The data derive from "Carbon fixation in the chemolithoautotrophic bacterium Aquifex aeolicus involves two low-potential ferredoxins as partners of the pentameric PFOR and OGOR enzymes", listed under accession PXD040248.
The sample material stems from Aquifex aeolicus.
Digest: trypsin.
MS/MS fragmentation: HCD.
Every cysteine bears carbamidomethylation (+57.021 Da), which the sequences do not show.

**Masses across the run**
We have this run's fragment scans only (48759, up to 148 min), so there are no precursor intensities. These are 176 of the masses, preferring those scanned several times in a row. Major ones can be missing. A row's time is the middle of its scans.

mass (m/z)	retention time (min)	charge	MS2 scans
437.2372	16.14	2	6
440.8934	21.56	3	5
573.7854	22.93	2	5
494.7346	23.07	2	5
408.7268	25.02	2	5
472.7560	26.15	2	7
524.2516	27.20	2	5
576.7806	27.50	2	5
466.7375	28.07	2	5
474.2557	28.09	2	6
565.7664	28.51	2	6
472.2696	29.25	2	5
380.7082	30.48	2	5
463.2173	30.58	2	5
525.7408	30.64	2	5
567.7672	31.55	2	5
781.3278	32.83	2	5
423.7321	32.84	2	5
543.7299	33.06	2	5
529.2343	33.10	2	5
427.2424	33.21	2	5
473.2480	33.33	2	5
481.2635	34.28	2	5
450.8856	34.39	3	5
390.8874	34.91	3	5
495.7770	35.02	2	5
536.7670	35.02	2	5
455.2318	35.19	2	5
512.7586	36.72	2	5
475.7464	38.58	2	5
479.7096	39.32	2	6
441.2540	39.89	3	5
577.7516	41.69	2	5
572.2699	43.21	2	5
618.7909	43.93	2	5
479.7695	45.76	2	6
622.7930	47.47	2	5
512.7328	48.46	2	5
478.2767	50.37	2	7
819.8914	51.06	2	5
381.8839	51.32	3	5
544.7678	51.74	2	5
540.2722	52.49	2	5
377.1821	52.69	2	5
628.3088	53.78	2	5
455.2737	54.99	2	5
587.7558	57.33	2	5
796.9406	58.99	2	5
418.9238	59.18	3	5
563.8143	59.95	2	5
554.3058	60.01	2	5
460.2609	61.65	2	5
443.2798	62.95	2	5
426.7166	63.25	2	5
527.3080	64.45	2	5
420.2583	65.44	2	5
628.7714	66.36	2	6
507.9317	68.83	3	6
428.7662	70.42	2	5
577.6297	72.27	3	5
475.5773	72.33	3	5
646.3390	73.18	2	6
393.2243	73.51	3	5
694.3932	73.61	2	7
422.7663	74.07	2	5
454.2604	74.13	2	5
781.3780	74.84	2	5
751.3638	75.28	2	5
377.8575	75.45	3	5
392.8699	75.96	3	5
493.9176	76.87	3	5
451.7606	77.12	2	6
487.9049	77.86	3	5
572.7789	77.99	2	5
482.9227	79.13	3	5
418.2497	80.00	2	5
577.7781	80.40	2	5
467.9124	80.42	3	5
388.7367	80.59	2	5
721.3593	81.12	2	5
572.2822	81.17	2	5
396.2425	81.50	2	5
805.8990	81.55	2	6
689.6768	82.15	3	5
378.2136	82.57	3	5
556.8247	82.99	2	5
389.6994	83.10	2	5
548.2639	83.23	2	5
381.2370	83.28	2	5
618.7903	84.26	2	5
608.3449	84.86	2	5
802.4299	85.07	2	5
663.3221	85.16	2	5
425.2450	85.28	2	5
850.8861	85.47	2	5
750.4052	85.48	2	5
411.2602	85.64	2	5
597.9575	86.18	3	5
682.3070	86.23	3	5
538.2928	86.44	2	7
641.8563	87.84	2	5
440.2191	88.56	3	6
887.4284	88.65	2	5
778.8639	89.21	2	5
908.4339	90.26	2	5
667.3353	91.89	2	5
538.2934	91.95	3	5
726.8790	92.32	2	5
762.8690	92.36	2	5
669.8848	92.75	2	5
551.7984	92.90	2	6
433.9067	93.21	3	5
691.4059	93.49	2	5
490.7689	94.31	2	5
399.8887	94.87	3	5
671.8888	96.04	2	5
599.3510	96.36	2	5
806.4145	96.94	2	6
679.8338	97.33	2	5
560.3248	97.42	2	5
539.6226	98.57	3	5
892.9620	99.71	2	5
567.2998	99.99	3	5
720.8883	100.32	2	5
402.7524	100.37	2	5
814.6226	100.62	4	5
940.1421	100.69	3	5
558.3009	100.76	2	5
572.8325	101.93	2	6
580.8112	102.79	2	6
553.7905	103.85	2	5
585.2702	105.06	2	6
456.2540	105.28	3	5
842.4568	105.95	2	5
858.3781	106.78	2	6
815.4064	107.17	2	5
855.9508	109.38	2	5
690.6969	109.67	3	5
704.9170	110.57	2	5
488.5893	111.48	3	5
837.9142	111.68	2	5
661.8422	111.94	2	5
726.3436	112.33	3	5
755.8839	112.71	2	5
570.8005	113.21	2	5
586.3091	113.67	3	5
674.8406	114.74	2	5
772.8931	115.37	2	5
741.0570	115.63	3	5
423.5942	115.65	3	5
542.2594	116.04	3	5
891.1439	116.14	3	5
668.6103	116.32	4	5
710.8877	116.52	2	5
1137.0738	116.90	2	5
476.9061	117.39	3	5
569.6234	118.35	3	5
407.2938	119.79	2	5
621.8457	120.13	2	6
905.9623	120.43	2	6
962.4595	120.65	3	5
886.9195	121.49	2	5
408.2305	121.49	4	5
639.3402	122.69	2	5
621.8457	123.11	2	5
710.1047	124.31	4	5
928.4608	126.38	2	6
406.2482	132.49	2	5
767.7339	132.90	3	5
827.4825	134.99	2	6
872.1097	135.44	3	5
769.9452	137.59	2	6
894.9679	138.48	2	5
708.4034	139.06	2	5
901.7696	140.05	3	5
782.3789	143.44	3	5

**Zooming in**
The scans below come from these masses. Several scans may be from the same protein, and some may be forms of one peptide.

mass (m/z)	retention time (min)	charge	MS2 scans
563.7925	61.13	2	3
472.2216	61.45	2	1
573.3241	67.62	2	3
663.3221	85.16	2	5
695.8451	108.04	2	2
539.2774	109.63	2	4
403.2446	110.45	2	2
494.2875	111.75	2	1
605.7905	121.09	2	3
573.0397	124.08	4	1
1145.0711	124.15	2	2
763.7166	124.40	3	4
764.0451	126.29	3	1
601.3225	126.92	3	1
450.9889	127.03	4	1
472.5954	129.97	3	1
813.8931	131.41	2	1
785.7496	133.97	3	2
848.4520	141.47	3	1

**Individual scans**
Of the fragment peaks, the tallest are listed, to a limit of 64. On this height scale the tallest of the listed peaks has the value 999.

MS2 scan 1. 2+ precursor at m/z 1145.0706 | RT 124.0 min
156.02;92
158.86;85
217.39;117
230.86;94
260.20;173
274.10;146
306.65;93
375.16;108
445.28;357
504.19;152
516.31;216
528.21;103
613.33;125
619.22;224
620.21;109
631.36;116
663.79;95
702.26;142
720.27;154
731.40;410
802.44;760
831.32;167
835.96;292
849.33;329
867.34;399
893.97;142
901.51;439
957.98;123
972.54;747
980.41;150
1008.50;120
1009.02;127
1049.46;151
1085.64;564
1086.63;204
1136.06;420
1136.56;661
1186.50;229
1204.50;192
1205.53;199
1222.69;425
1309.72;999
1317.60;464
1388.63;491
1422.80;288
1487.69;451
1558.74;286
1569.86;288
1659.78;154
What each peak is: y2 (260.20), y4 (445.28), y5 (516.31), y7 (731.40), y8 (802.44), y9 (901.51), y10 (972.54), y11 (1085.64), y12 (1222.69), y13 (1309.72), y14 (1422.80), y15 (1569.86), y16 2+ (835.96), y19 2+ (1008.50), b3 (274.10), b4 (375.16), b5 (504.19), b6 (619.22), b7 (720.27), b8 (867.34), b9 (980.41), b11 (1204.50), b12 (1317.60), b13 (1388.63), b14 (1487.69), b15 (1558.74), b16 (1659.78), y6-NH3 (613.33), b7-H2O (702.26), b8-H2O (849.33), b10-H2O (1049.46), b11-H2O (1186.50), precursor-H2O 2+ (1136.06), precursor-NH3 2+ (1136.56)
Putative peptide: SGETEDTFISHLAVATNAGQIK, probability 0.99
Protein: Enolase (eno, O66778)

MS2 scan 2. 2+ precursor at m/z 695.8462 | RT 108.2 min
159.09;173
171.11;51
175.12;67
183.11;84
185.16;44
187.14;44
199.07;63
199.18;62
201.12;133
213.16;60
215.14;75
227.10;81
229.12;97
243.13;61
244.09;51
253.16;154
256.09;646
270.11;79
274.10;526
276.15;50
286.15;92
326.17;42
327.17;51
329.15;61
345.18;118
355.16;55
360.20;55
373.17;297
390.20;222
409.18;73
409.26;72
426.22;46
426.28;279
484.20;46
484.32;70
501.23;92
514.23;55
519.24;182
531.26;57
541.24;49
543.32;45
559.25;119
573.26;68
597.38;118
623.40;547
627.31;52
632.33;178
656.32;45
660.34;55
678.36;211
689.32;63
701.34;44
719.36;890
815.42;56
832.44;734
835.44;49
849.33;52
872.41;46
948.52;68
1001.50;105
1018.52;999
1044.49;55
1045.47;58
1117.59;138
What each peak is: y2 (276.15), y3 (390.20), y4 (519.24), y5 (632.33), y6 (719.36), y7 (832.44), y8 (1018.52), y9 (1117.59), b3 (274.10), b4 (373.17), b5 (559.25), b9 (1001.50), y4-H2O (501.23), y6-H2O (701.34), y7-NH3 (815.42), b3-H2O (256.09), b4-H2O (355.16), b5-H2O (541.24), a4 (345.18), a5 (531.26), int. LS-H2O (183.11), int. LS (201.12), int. LE-CO (215.14), int. EV (229.12), int. LE (243.13), int. EN (244.09), int. VW (286.15), immonium W (159.09)
Putative peptide: GSEVWLSLENEK, probability 0.99
Protein: Class I SAM-dependent methyltransferase (aq_622, O66873)

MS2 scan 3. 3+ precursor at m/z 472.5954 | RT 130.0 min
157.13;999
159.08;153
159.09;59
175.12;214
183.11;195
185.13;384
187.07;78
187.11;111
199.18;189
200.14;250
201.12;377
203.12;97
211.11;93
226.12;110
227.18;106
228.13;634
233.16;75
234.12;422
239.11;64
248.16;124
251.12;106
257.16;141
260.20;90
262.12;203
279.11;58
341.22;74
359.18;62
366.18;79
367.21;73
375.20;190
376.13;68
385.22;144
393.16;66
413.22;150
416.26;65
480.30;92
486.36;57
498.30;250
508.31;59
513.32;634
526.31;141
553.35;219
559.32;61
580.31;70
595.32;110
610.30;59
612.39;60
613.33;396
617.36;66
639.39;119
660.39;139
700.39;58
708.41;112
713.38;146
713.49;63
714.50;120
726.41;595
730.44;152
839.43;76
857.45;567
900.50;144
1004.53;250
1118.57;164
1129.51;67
What each peak is: y2 (248.16), y3 (385.22), y4 (498.30), y5 (613.33), y6 (726.41), y7 (857.45), y8 (1004.53), y9 (1118.57), b2 (185.13), b5 (559.32), y3-H2O (367.21), y4-H2O (480.30), y5-H2O (595.32), y6-H2O (708.41), a2 (157.13), int. LIN (341.22), int. DLH (366.18), int. INF (375.20), int. NFM (393.16)
Putative peptide: ALINFMLDLHTK, probability 0.99
Protein: Serine--tRNA ligase (serS, O66647)

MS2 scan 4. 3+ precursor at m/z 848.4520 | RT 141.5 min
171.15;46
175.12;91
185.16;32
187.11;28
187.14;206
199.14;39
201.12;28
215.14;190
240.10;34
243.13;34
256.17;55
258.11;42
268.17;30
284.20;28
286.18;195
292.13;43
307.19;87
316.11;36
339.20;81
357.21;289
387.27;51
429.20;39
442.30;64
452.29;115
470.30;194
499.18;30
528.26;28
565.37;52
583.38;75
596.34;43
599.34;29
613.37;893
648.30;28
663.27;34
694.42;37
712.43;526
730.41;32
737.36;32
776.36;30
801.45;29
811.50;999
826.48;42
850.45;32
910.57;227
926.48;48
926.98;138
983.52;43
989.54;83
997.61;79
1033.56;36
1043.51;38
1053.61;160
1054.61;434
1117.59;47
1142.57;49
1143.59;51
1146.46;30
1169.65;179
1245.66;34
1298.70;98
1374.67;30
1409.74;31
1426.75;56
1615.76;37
What each peak is: y1 (175.12), y3 (387.27), y5 (613.37), y5 2+ (307.19), y7 (811.50), y8 (910.57), y9 (997.61), y11 (1169.65), y12 (1298.70), y13 (1426.75), b2 (215.14), b3 (286.18), b4 (357.21), b5 (470.30), b6 (583.38), b9 (989.54), b10 (1117.59), y5-NH3 (596.34), y13-NH3 (1409.74), b3-H2O (268.17), b4-H2O (339.20), b5-H2O (452.29), b6-H2O (565.37), b7-H2O (694.42), b15-H2O (1615.76), a2 (187.14), a5 (442.30), int. VV-CO (171.15), int. SV (187.11), int. VV (199.14), int. QE-H2O (240.10), int. LE (243.13), int. LAA (256.17), int. QE (258.11), int. YQ (292.13)
Putative peptide: TLAAILENYQQEDGSVVVPEVLR, probability 0.99
Protein: Serine--tRNA ligase (serS, O66647)

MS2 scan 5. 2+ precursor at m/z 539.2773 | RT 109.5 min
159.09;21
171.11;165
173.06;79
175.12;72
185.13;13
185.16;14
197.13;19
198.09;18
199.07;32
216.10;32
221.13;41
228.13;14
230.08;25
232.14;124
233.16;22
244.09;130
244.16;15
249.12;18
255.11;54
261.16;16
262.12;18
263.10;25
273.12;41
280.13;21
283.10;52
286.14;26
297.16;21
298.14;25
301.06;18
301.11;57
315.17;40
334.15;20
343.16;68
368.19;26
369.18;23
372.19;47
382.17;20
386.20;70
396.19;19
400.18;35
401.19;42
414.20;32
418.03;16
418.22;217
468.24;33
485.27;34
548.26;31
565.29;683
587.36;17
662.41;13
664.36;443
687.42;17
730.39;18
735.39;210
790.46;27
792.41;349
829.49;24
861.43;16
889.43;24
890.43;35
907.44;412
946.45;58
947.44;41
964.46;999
What each peak is: y1 (175.12), y2 (232.14), y3 (418.22), y4 (565.29), y5 (664.36), y6 (735.39), y7 (792.41), y8 (907.44), y9 (964.46), b2 (171.11), b3 (286.14), b4 (343.16), b5 (414.20), y3-NH3 (401.19), y4-NH3 (548.26), y9-NH3 (947.44), b5-H2O (396.19), a4 (315.17), a5 (386.20), int. GN(deam) (173.06), int. GAV (228.13), int. GN(deam)G (230.08), int. N(deam)GA (244.09), int. GN(deam)GA (301.11), int. FW (334.15), immonium W (159.09)
Putative peptide: LGN(deam)GAVFWGR, probability 0.99
Protein: Enolase (eno, O66778)

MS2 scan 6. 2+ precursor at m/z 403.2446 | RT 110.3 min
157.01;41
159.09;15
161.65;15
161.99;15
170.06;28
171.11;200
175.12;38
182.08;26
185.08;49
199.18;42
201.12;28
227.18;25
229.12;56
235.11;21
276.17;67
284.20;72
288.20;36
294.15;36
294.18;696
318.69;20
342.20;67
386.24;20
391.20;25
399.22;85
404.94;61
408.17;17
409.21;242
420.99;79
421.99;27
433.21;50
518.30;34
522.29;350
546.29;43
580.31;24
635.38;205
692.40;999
What each peak is: y2 (294.18), y3 (409.21), y4 (522.29), y5 (635.38), y6 (692.40), b2 (171.11), b3 (284.20), y2-H2O (276.17), y3-H2O (391.20), int. IL-CO (199.18), int. LD-CO (201.12), int. IL (227.18), int. LD (229.12), int. ILD (342.20), int. GILD (399.22)
Putative peptide: LGILDFK, probability 0.99
Protein: Serine--tRNA ligase (serS, O66647)

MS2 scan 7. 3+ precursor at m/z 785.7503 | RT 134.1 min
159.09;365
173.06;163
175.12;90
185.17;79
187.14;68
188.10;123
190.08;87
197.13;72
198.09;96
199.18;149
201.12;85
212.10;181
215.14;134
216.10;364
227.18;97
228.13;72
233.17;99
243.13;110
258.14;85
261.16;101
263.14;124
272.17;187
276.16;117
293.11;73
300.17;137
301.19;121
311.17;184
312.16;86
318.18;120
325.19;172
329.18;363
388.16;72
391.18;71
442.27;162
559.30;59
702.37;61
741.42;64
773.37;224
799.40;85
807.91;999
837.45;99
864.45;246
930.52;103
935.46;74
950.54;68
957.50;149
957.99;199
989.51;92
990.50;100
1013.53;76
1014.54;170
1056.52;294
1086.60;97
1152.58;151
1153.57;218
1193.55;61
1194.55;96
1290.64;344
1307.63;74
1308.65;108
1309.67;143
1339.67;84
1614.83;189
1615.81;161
What each peak is: y2 (276.16), y3 (391.18), y7 (773.37), y10 (1056.52), y12 (1290.64), y13 2+ (702.37), y15 (1614.83), y15 2+ (807.91), y16 2+ (864.45), y17 2+ (957.50), b2 (216.10), b3 (329.18), b4 (442.27), y2-H2O (258.14), y15-NH3 2+ (799.40), b2-H2O (198.09), b3-H2O (311.17), b3-NH3 (312.16), a2 (188.10), a3 (301.19), int. TL-CO (187.14), int. VP (197.13), int. LL-CO (199.18), int. PN (212.10), int. TL (215.14), int. LL (227.18), int. NL (228.13), int. LW-CO (272.17), int. LW (300.17), int. IPN (325.19), int. PNLPH (559.30), immonium W (159.09)
Putative peptide: NTLLWIPNLPHPSVPVGEDEK, probability 0.99
Protein: Serine--tRNA ligase (serS, O66647)

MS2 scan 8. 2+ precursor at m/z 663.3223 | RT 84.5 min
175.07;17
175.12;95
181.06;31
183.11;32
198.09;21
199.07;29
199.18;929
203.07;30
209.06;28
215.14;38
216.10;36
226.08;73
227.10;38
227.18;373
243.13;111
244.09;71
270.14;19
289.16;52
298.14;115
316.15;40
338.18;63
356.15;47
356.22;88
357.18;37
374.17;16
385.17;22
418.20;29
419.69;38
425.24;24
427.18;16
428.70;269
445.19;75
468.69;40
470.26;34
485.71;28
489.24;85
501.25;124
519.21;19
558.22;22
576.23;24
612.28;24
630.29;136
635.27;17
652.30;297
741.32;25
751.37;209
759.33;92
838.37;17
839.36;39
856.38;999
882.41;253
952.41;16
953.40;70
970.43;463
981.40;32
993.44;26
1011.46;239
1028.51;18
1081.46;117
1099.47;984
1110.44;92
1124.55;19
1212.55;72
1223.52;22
What each peak is: nothing assigned
Putative peptide: unidentified

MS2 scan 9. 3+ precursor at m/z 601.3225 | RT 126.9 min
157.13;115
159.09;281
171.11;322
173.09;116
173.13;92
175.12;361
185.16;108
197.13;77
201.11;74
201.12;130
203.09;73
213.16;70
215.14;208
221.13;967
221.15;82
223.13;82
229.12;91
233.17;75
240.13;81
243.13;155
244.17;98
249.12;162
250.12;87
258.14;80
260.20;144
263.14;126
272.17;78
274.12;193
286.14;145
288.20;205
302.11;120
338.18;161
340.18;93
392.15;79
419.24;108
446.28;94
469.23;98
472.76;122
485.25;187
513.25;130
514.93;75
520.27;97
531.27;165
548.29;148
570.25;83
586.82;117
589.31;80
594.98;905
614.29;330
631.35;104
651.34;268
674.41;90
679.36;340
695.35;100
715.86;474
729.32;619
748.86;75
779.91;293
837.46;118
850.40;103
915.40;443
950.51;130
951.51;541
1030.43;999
What each peak is: y1 (175.12), y2 (288.20), y7 2+ (472.76), y9 2+ (586.82), y10 2+ (651.34), y11 2+ (715.86), y12 2+ (779.91), y12 3+ (520.27), b2 (243.13), b12-NH3 2+ (748.86), a2 (215.14), precursor-H2O 3+ (594.98)
Putative peptide: ELKEEIDRLEEELR with an M+1 precursor, probability 0.90
Protein: Serine--tRNA ligase (serS, O66647)

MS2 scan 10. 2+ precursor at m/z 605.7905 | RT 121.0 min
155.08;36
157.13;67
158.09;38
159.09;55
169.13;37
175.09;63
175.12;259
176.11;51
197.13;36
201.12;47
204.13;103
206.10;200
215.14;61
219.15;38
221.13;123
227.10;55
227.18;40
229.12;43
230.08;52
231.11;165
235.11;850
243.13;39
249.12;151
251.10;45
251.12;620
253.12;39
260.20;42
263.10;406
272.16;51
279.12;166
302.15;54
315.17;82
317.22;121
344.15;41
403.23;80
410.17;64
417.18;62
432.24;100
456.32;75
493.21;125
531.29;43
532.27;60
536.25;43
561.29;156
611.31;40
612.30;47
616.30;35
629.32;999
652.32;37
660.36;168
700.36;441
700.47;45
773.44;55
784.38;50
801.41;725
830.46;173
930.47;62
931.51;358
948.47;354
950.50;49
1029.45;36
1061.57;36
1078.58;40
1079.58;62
What each peak is: y1 (175.12), y3 (403.23), y4 (532.27), y5 (629.32), y5 2+ (315.17), y6 (700.36), y7 (801.41), y8 (948.47), b2 (263.10), b3 (410.17), y1-NH3 (158.09), y5-NH3 (612.30), y7-NH3 (784.38), y8-H2O (930.47), b4-H2O (493.21), a2 (235.11), int. LD-CO (201.12), int. EL-CO (215.14), int. FT-CO (221.13), int. PE (227.10), int. LD (229.12), int. FT-H2O (231.11), int. EL (243.13), int. FT (249.12)
Putative peptide: DFFTAPELDR, probability 0.99
Protein: Class I SAM-dependent methyltransferase (aq_622, O66873)
Probable co-eluting peptide: MFTGLVEDLGK, charge 2, m/z 605.31; its peaks: y2 (204.13), b2 (279.12), y3 (317.22), y4 (432.24), y5 (561.29), y6 (660.36), y7 (773.44), y8 (830.46), y9 (931.51), y10 (1078.58)

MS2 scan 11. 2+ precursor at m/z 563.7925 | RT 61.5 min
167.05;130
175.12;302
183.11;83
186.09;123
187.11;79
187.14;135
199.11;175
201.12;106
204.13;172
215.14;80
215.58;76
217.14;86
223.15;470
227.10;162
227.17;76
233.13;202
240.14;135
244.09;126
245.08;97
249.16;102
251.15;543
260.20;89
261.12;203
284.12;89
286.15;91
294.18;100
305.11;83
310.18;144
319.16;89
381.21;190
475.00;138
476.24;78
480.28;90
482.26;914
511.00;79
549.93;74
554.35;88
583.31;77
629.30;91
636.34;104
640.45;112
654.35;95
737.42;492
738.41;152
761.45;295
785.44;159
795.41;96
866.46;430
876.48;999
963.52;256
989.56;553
What each peak is: y2 (310.18), y3 (381.21), y4 (480.28), y7 (737.42), y8 (866.46), y9 (963.52), y9 2+ (482.26), b2 (261.12), b6-H2O (629.30), a2 (233.13), int. PEG (284.12), int. PEGTVV (583.31)
Putative peptide: YPEGTVVAYK, probability 0.99
Protein: Class I SAM-dependent methyltransferase (aq_622, O66873)

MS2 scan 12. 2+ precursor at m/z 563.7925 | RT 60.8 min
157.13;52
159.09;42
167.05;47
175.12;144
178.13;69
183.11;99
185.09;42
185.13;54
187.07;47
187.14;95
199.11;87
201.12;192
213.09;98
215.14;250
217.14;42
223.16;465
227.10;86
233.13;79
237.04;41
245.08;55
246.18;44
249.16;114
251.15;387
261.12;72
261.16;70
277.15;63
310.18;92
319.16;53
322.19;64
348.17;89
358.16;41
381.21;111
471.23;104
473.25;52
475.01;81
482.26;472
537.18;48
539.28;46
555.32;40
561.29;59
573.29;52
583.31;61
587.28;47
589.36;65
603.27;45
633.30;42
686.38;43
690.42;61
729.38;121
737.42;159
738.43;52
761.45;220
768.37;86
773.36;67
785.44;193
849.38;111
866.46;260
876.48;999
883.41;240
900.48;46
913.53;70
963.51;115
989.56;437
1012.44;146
Same precursor as scan 11. Shared peaks include that scan's b2, y2, y3, y7, y8, y9 and y9 2+.
What each peak is: y2 (310.18), y3 (381.21), y7 (737.42), y8 (866.46), y9 (963.51), y9 2+ (482.26), b2 (261.12), y9-H2O 2+ (473.25), a2 (233.13)
Putative peptide: YPEGTVVAYK, probability 0.99
Protein: Class I SAM-dependent methyltransferase (aq_622, O66873)

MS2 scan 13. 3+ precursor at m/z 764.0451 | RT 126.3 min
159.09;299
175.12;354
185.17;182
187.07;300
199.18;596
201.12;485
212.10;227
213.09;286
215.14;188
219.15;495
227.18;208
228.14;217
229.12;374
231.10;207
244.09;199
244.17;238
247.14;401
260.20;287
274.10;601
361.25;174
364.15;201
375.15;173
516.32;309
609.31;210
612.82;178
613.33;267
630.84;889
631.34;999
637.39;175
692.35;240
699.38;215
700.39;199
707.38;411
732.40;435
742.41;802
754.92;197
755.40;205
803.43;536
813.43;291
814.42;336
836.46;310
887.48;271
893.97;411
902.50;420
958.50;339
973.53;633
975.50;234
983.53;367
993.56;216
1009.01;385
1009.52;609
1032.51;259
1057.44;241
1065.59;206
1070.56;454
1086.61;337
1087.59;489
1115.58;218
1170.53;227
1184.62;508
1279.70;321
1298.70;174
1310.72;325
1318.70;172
Relative to scan 1, this peptide measures about 0.99 Da heavier. Recurring here: scan 1's b3, b4, y2 and y5. Shifted by that mass: scan 1's y7 to 732.40, y8 to 803.43, y9 to 902.50, y10 to 973.53, y11 to 1086.61.
What each peak is: y2 (260.20), y5 (516.32), y6 (631.34), y7 (732.40), y8 (803.43), y9 (902.50), y10 (973.53), y11 (1086.61), y13 (1310.72), y16 2+ (836.46), y17 2+ (893.97), y18 2+ (958.50), y19 2+ (1009.01), b3 (274.10), b4 (375.15), int. N(deam)AG (244.09), int. DTF (364.15), y19 2+ iso1 (1009.52)
Putative peptide: SGETEDTFISHLAVATN(deam)AGQIK, probability 0.98
Protein: Enolase (eno, O66778)

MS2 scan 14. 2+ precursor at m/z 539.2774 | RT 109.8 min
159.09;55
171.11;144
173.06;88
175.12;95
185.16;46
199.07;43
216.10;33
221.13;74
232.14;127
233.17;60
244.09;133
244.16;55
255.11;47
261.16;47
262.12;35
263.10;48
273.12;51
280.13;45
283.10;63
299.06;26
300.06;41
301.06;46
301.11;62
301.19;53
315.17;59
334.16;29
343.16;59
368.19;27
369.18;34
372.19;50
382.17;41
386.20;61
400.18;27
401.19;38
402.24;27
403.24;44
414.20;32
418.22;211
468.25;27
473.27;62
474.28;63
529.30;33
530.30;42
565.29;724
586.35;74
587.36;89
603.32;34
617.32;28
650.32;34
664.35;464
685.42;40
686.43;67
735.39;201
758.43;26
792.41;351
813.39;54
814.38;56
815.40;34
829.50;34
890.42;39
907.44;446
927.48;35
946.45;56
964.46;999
The same precursor as scan 5 and at about the same time. Shared peaks include scan 5's y2, y3, y4, y5, y6, y7, y8 and y9.
What each peak is: y1 (175.12), y2 (232.14), y3 (418.22), y4 (565.29), y5 (664.35), y6 (735.39), y7 (792.41), y8 (907.44), y9 (964.46), b2 (171.11), b4 (343.16), b5 (414.20), y3-NH3 (401.19), y8-NH3 (890.42), a4 (315.17), a5 (386.20), int. GN(deam) (173.06), int. N(deam)GA (244.09), int. GN(deam)GA (301.11), int. FW (334.16), immonium W (159.09)
Putative peptide: LGN(deam)GAVFWGR, probability 0.99
Protein: Enolase (eno, O66778)

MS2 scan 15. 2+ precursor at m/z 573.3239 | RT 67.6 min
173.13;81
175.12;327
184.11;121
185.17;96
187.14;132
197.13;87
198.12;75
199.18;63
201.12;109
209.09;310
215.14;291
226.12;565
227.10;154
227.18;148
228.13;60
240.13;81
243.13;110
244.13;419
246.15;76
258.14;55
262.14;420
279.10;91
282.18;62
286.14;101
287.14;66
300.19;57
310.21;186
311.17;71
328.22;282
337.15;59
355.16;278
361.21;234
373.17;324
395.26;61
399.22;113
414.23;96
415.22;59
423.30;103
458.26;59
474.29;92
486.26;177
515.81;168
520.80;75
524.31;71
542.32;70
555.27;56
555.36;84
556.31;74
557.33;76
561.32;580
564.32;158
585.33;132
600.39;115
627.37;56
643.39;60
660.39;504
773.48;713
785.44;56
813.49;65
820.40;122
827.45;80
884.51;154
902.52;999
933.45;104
What each peak is: y2 (262.14), y3 (361.21), y4 (474.29), y5 (561.32), y6 (660.39), y7 (773.48), y8 (902.52), y9 2+ (515.81), b2 (244.13), b3 (373.17), b4 (486.26), b5 (585.33), b7 (785.44), b8 (884.51), b2-H2O (226.12), b2-NH3 (227.10), b3-H2O (355.16), a4 (458.26), a5 (557.33), precursor-H2O 2+ (564.32), int. SL-CO (173.13), int. SL (201.12), int. EL-CO (215.14), int. KE-H2O (240.13), int. EL (243.13), int. KE (258.14), int. LVS-H2O (282.18), int. LVS (300.19), int. SLVD (415.22)
Putative peptide: DKELVSLVDK, probability 0.99
Protein: Serine--tRNA ligase (serS, O66647)

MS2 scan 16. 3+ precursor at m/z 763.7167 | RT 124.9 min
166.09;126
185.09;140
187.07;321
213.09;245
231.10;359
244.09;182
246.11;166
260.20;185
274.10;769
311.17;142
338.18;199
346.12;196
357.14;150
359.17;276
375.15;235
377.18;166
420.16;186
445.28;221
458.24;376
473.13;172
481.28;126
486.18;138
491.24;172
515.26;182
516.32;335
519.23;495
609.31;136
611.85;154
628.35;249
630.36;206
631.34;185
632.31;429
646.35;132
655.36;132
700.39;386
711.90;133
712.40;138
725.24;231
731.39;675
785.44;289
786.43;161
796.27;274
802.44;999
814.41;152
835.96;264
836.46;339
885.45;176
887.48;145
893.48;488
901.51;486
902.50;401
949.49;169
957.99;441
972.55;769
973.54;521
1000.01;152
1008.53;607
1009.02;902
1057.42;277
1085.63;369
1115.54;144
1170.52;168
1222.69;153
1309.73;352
The same neutral mass as scan 1, at another charge. The peaks in common include scan 1's y8, y9, y10, y11, y12, y13, y16 2+ and y19 2+.
What each peak is: y2 (260.20), y4 (445.28), y5 (516.32), y6 (630.36), y7 (731.39), y8 (802.44), y9 (901.51), y10 (972.55), y11 (1085.63), y12 (1222.69), y12 2+ (611.85), y13 (1309.73), y13 2+ (655.36), y14 2+ (711.90), y15 2+ (785.44), y16 2+ (835.96), y17 2+ (893.48), y18 2+ (957.99), y19 2+ (1008.53), b3 (274.10), b4 (375.15), y13-H2O 2+ (646.35), y18-NH3 2+ (949.49), y19-NH3 2+ (1000.01), b4-H2O (357.14), b5-H2O (486.18), a3 (246.11), int. GE (187.07), int. ET-H2O (213.09), int. ET (231.10), int. ISH (338.18), int. TED (346.12), y14 2+ iso1 (712.40), y16 2+ iso1 (836.46), y19 2+ iso1 (1009.02)
Putative peptide: SGETEDTFISHLAVATNAGQIK, probability 0.99
Protein: Enolase (eno, O66778)

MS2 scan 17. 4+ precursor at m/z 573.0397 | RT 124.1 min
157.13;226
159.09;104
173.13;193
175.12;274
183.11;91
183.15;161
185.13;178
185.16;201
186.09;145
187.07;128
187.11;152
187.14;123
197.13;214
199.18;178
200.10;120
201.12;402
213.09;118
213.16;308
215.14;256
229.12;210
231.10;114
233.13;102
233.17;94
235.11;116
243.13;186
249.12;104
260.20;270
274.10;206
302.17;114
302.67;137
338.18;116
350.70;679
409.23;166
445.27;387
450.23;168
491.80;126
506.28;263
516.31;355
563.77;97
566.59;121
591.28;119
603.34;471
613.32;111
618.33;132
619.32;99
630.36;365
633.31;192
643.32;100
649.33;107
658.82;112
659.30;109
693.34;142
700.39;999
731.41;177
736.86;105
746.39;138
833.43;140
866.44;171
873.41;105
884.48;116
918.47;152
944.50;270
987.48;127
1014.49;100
Same neutral mass as scan 16, at another charge. Shared peaks include scan 16's b3, y2, y4, y5, y6 and y7.
What each peak is: y2 (260.20), y4 (445.27), y5 (516.31), y6 (630.36), y7 (731.41), b3 (274.10), b12 2+ (659.30), y6-NH3 (613.32), y9-NH3 (884.48), y12-NH3 2+ (603.34)
Putative peptide: SGETEDTFISHLAVATNAGQIK, probability 0.90
Protein: Enolase (eno, O66778)

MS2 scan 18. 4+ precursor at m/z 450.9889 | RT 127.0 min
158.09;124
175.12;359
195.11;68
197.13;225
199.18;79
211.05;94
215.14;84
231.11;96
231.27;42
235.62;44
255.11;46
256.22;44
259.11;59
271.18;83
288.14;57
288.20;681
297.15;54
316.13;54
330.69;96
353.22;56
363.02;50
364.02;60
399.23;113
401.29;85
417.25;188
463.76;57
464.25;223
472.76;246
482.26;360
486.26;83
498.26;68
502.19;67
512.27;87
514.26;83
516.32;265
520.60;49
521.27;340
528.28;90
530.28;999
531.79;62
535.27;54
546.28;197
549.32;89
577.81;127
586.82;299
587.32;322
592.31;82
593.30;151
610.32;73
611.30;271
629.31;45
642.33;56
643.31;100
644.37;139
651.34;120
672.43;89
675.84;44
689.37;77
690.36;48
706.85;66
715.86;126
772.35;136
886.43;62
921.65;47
What each peak is: y1 (175.12), y2 (288.20), y3 (417.25), y4 (546.28), y7 2+ (472.76), y8 2+ (530.28), y9 2+ (586.82), y10 2+ (651.34), y11 2+ (715.86), b5 (629.31), y1-NH3 (158.09), y2-NH3 (271.18), y3-H2O (399.23), y4-H2O (528.28), y7-H2O 2+ (463.76), y7-NH3 2+ (464.25), y8-H2O 2+ (521.27), y9-H2O 2+ (577.81), y10-H2O 2+ (642.33), y11-H2O 2+ (706.85), b3-H2O (353.22), b4-H2O (482.26), b5-H2O (611.30), b8-H2O 2+ (498.26), a2 (215.14), int. EIDR (514.26), y9 2+ iso1 (587.32)
Putative peptide: ELKEEIDRLEEELR, probability 0.99
Protein: Serine--tRNA ligase (serS, O66647)

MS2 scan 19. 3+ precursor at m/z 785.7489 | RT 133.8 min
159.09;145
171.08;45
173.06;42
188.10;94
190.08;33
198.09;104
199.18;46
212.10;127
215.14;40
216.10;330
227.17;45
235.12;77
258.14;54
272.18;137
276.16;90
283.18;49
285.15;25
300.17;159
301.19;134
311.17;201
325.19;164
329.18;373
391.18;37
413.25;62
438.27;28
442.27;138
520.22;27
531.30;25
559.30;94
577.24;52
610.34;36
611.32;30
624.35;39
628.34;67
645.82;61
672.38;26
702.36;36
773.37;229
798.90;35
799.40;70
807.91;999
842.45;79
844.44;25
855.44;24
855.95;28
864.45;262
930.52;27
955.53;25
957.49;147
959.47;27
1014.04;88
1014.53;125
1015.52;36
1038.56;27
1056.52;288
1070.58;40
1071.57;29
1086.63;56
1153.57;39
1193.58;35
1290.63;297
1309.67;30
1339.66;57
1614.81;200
Same precursor as scan 7 and at about the same time. The peaks in common include scan 7's y7, y10, y12, y13 2+, y15, y15 2+, y16 2+ and y17 2+.
What each peak is: y2 (276.16), y3 (391.18), y4 (520.22), y5 (577.24), y7 (773.37), y9 (959.47), y10 (1056.52), y11 (1193.58), y12 (1290.63), y12 2+ (645.82), y13 2+ (702.36), y15 (1614.81), y15 2+ (807.91), y16 2+ (864.45), y17 2+ (957.49), y18 2+ (1014.04), y19 2+ (1070.58), b2 (216.10), b3 (329.18), b4 (442.27), b5 (628.34), y2-H2O (258.14), y15-H2O 2+ (798.90), y15-NH3 2+ (799.40), y16-H2O 2+ (855.44), b2-H2O (198.09), b3-H2O (311.17), b5-H2O (610.34), b5-NH3 (611.32), a2 (188.10), a3 (301.19), int. LL-CO (199.18), int. PN (212.10), int. TL (215.14), int. LL (227.17), int. PH (235.12), int. LW-CO (272.18), int. LW (300.17), int. IPN (325.19), int. LLW (413.25), int. IPNL (438.27), int. PNLPH (559.30), immonium W (159.09), y16-H2O 2+ iso1 (855.95), y18 2+ iso1 (1014.53)
Putative peptide: NTLLWIPNLPHPSVPVGEDEK, probability 0.99
Protein: Serine--tRNA ligase (serS, O66647)

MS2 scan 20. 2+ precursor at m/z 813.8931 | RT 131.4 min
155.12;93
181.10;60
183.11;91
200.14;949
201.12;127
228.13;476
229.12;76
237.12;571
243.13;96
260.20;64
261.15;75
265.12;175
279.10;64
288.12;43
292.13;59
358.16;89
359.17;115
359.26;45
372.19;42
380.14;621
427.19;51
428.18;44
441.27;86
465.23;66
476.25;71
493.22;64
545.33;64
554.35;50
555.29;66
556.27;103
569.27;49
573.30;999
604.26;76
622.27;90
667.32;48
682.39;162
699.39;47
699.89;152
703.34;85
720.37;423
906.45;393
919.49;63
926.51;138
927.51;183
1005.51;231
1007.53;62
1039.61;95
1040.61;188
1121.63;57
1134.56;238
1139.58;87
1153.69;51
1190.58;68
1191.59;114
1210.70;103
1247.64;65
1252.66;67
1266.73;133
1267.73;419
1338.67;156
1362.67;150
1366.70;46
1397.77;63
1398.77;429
What each peak is: y2 (261.15), y4 (476.25), y5 (573.30), y6 (720.37), y7 (906.45), y8 (1005.51), y9 (1134.56), y10 (1247.64), y11 (1362.67), b2 (265.12), b3 (380.14), b4 (493.22), b5 (622.27), y3-NH3 (372.19), y5-H2O (555.29), y5-NH3 (556.27), b5-H2O (604.26), a2 (237.12), a4 (465.23), int. DI-CO (201.12), int. DI (229.12), int. IE (243.13), int. YD (279.10), int. DIE (358.16)
Putative peptide: TYDIEVWFPSQNK, probability 0.99
Protein: Serine--tRNA ligase (serS, O66647)
Probable co-eluting peptide: NIMGGLLLMHADVIK, charge 2, m/z 812.95; its peaks: b2 (228.13), y2 (260.20), b3 (359.17), y3 (359.26), y5 (545.33), y6 (682.39), y8 (926.51), y12 (1266.73), y13 (1397.77)

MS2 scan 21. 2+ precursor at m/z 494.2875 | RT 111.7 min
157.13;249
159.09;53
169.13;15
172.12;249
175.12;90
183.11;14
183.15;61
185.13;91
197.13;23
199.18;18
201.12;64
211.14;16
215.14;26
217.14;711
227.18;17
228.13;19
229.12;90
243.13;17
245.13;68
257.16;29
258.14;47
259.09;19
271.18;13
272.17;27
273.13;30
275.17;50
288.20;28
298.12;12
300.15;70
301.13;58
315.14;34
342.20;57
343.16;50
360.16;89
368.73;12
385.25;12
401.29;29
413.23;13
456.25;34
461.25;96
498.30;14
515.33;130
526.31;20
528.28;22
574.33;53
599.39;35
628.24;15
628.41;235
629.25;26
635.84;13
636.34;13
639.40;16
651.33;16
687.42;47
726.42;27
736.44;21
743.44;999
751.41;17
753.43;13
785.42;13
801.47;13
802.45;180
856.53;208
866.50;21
What each peak is: y1 (175.12), y2 (288.20), y3 (401.29), y4 (515.33), y5 (628.41), y6 (743.44), y7 (856.53), b2 (245.13), b3 (360.16), y2-NH3 (271.18), y4-NH3 (498.30), y6-NH3 (726.42), a2 (217.14), int. LI-CO (199.18), int. ID-CO (201.12), int. LI (227.18), int. IN (228.13), int. ID (229.12), int. IDI (342.20), int. DIN (343.16), int. IDIN (456.25)
Putative peptide: MIDINLIR, probability 0.99
Protein: Serine--tRNA ligase (serS, O66647)
Probable co-eluting peptide: ALDLLWQK, charge 2, m/z 493.79; its peaks: b2 (185.13), y2 (275.17), b3 (300.15), y3 (461.25), y4 (574.33), y5 (687.42), y6 (802.45)

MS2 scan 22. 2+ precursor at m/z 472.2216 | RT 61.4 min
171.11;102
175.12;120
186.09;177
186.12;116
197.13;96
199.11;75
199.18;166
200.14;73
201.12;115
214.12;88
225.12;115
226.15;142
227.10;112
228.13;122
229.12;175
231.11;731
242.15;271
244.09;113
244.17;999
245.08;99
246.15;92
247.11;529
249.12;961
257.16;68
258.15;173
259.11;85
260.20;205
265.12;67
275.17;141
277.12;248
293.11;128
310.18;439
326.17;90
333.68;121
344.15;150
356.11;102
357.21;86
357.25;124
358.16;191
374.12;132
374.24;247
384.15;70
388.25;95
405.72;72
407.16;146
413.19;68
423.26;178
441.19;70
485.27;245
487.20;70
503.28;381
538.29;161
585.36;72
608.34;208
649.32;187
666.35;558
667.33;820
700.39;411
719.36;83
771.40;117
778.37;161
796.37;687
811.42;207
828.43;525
What each peak is: y2 (310.18), y3 (423.26), y4 (538.29), y5 (667.33), y6 (796.37), b2 (277.12), y5-H2O (649.32), y6-H2O (778.37), b2-H2O (259.11), a2 (249.12), int. EED-H2O (356.11), int. EDL (358.16), int. EED (374.12), int. EEDL (487.20)
Putative peptide: FEEDLYK, probability 0.90
Protein: Serine--tRNA ligase (serS, O66647)

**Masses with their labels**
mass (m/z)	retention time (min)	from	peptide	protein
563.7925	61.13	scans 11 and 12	YPEGTVVAYK	Class I SAM-dependent methyltransferase (O66873)
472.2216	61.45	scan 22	FEEDLYK	serS
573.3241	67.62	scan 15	DKELVSLVDK	serS
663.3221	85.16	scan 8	no label	-
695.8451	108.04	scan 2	GSEVWLSLENEK	Class I SAM-dependent methyltransferase (O66873)
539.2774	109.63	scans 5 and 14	LGN(deam)GAVFWGR	eno
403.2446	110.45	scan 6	LGILDFK	serS
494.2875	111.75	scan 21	MIDINLIR	serS
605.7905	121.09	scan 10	DFFTAPELDR	Class I SAM-dependent methyltransferase (O66873)
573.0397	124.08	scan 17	SGETEDTFISHLAVATNAGQIK	eno
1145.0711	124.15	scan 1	SGETEDTFISHLAVATNAGQIK	eno
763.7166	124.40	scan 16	SGETEDTFISHLAVATNAGQIK	eno
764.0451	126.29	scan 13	SGETEDTFISHLAVATN(deam)AGQIK	eno
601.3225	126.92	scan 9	ELKEEIDRLEEELR with an M+1 precursor	serS
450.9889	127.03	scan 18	ELKEEIDRLEEELR	serS
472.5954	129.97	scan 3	ALINFMLDLHTK	serS
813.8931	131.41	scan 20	TYDIEVWFPSQNK	serS
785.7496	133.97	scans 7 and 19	NTLLWIPNLPHPSVPVGEDEK	serS
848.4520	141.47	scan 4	TLAAILENYQQEDGSVVVPEVLR	serS

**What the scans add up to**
- Scans 1, 5, 13, 14, 16 and 17: 2 peptides of Enolase (eno, O66778). These scans cover residues 365-386 and 409-418 of its 426 residues.
- Scans 2, 10, 11 and 12: 3 peptides of Class I SAM-dependent methyltransferase (aq_622, O66873). These scans cover residues 26-35, 150-161 and 215-224 of its 320 residues.
- Scans 3, 4, 6, 7, 9, 15, 18, 19, 20, 21 and 22: 9 peptides of Serine--tRNA ligase (serS, O66647). These scans cover residues 1-8, 22-31, 79-92, 100-120, 148-154, 177-188, 214-220, 334-346 and 392-414 of its 425 residues.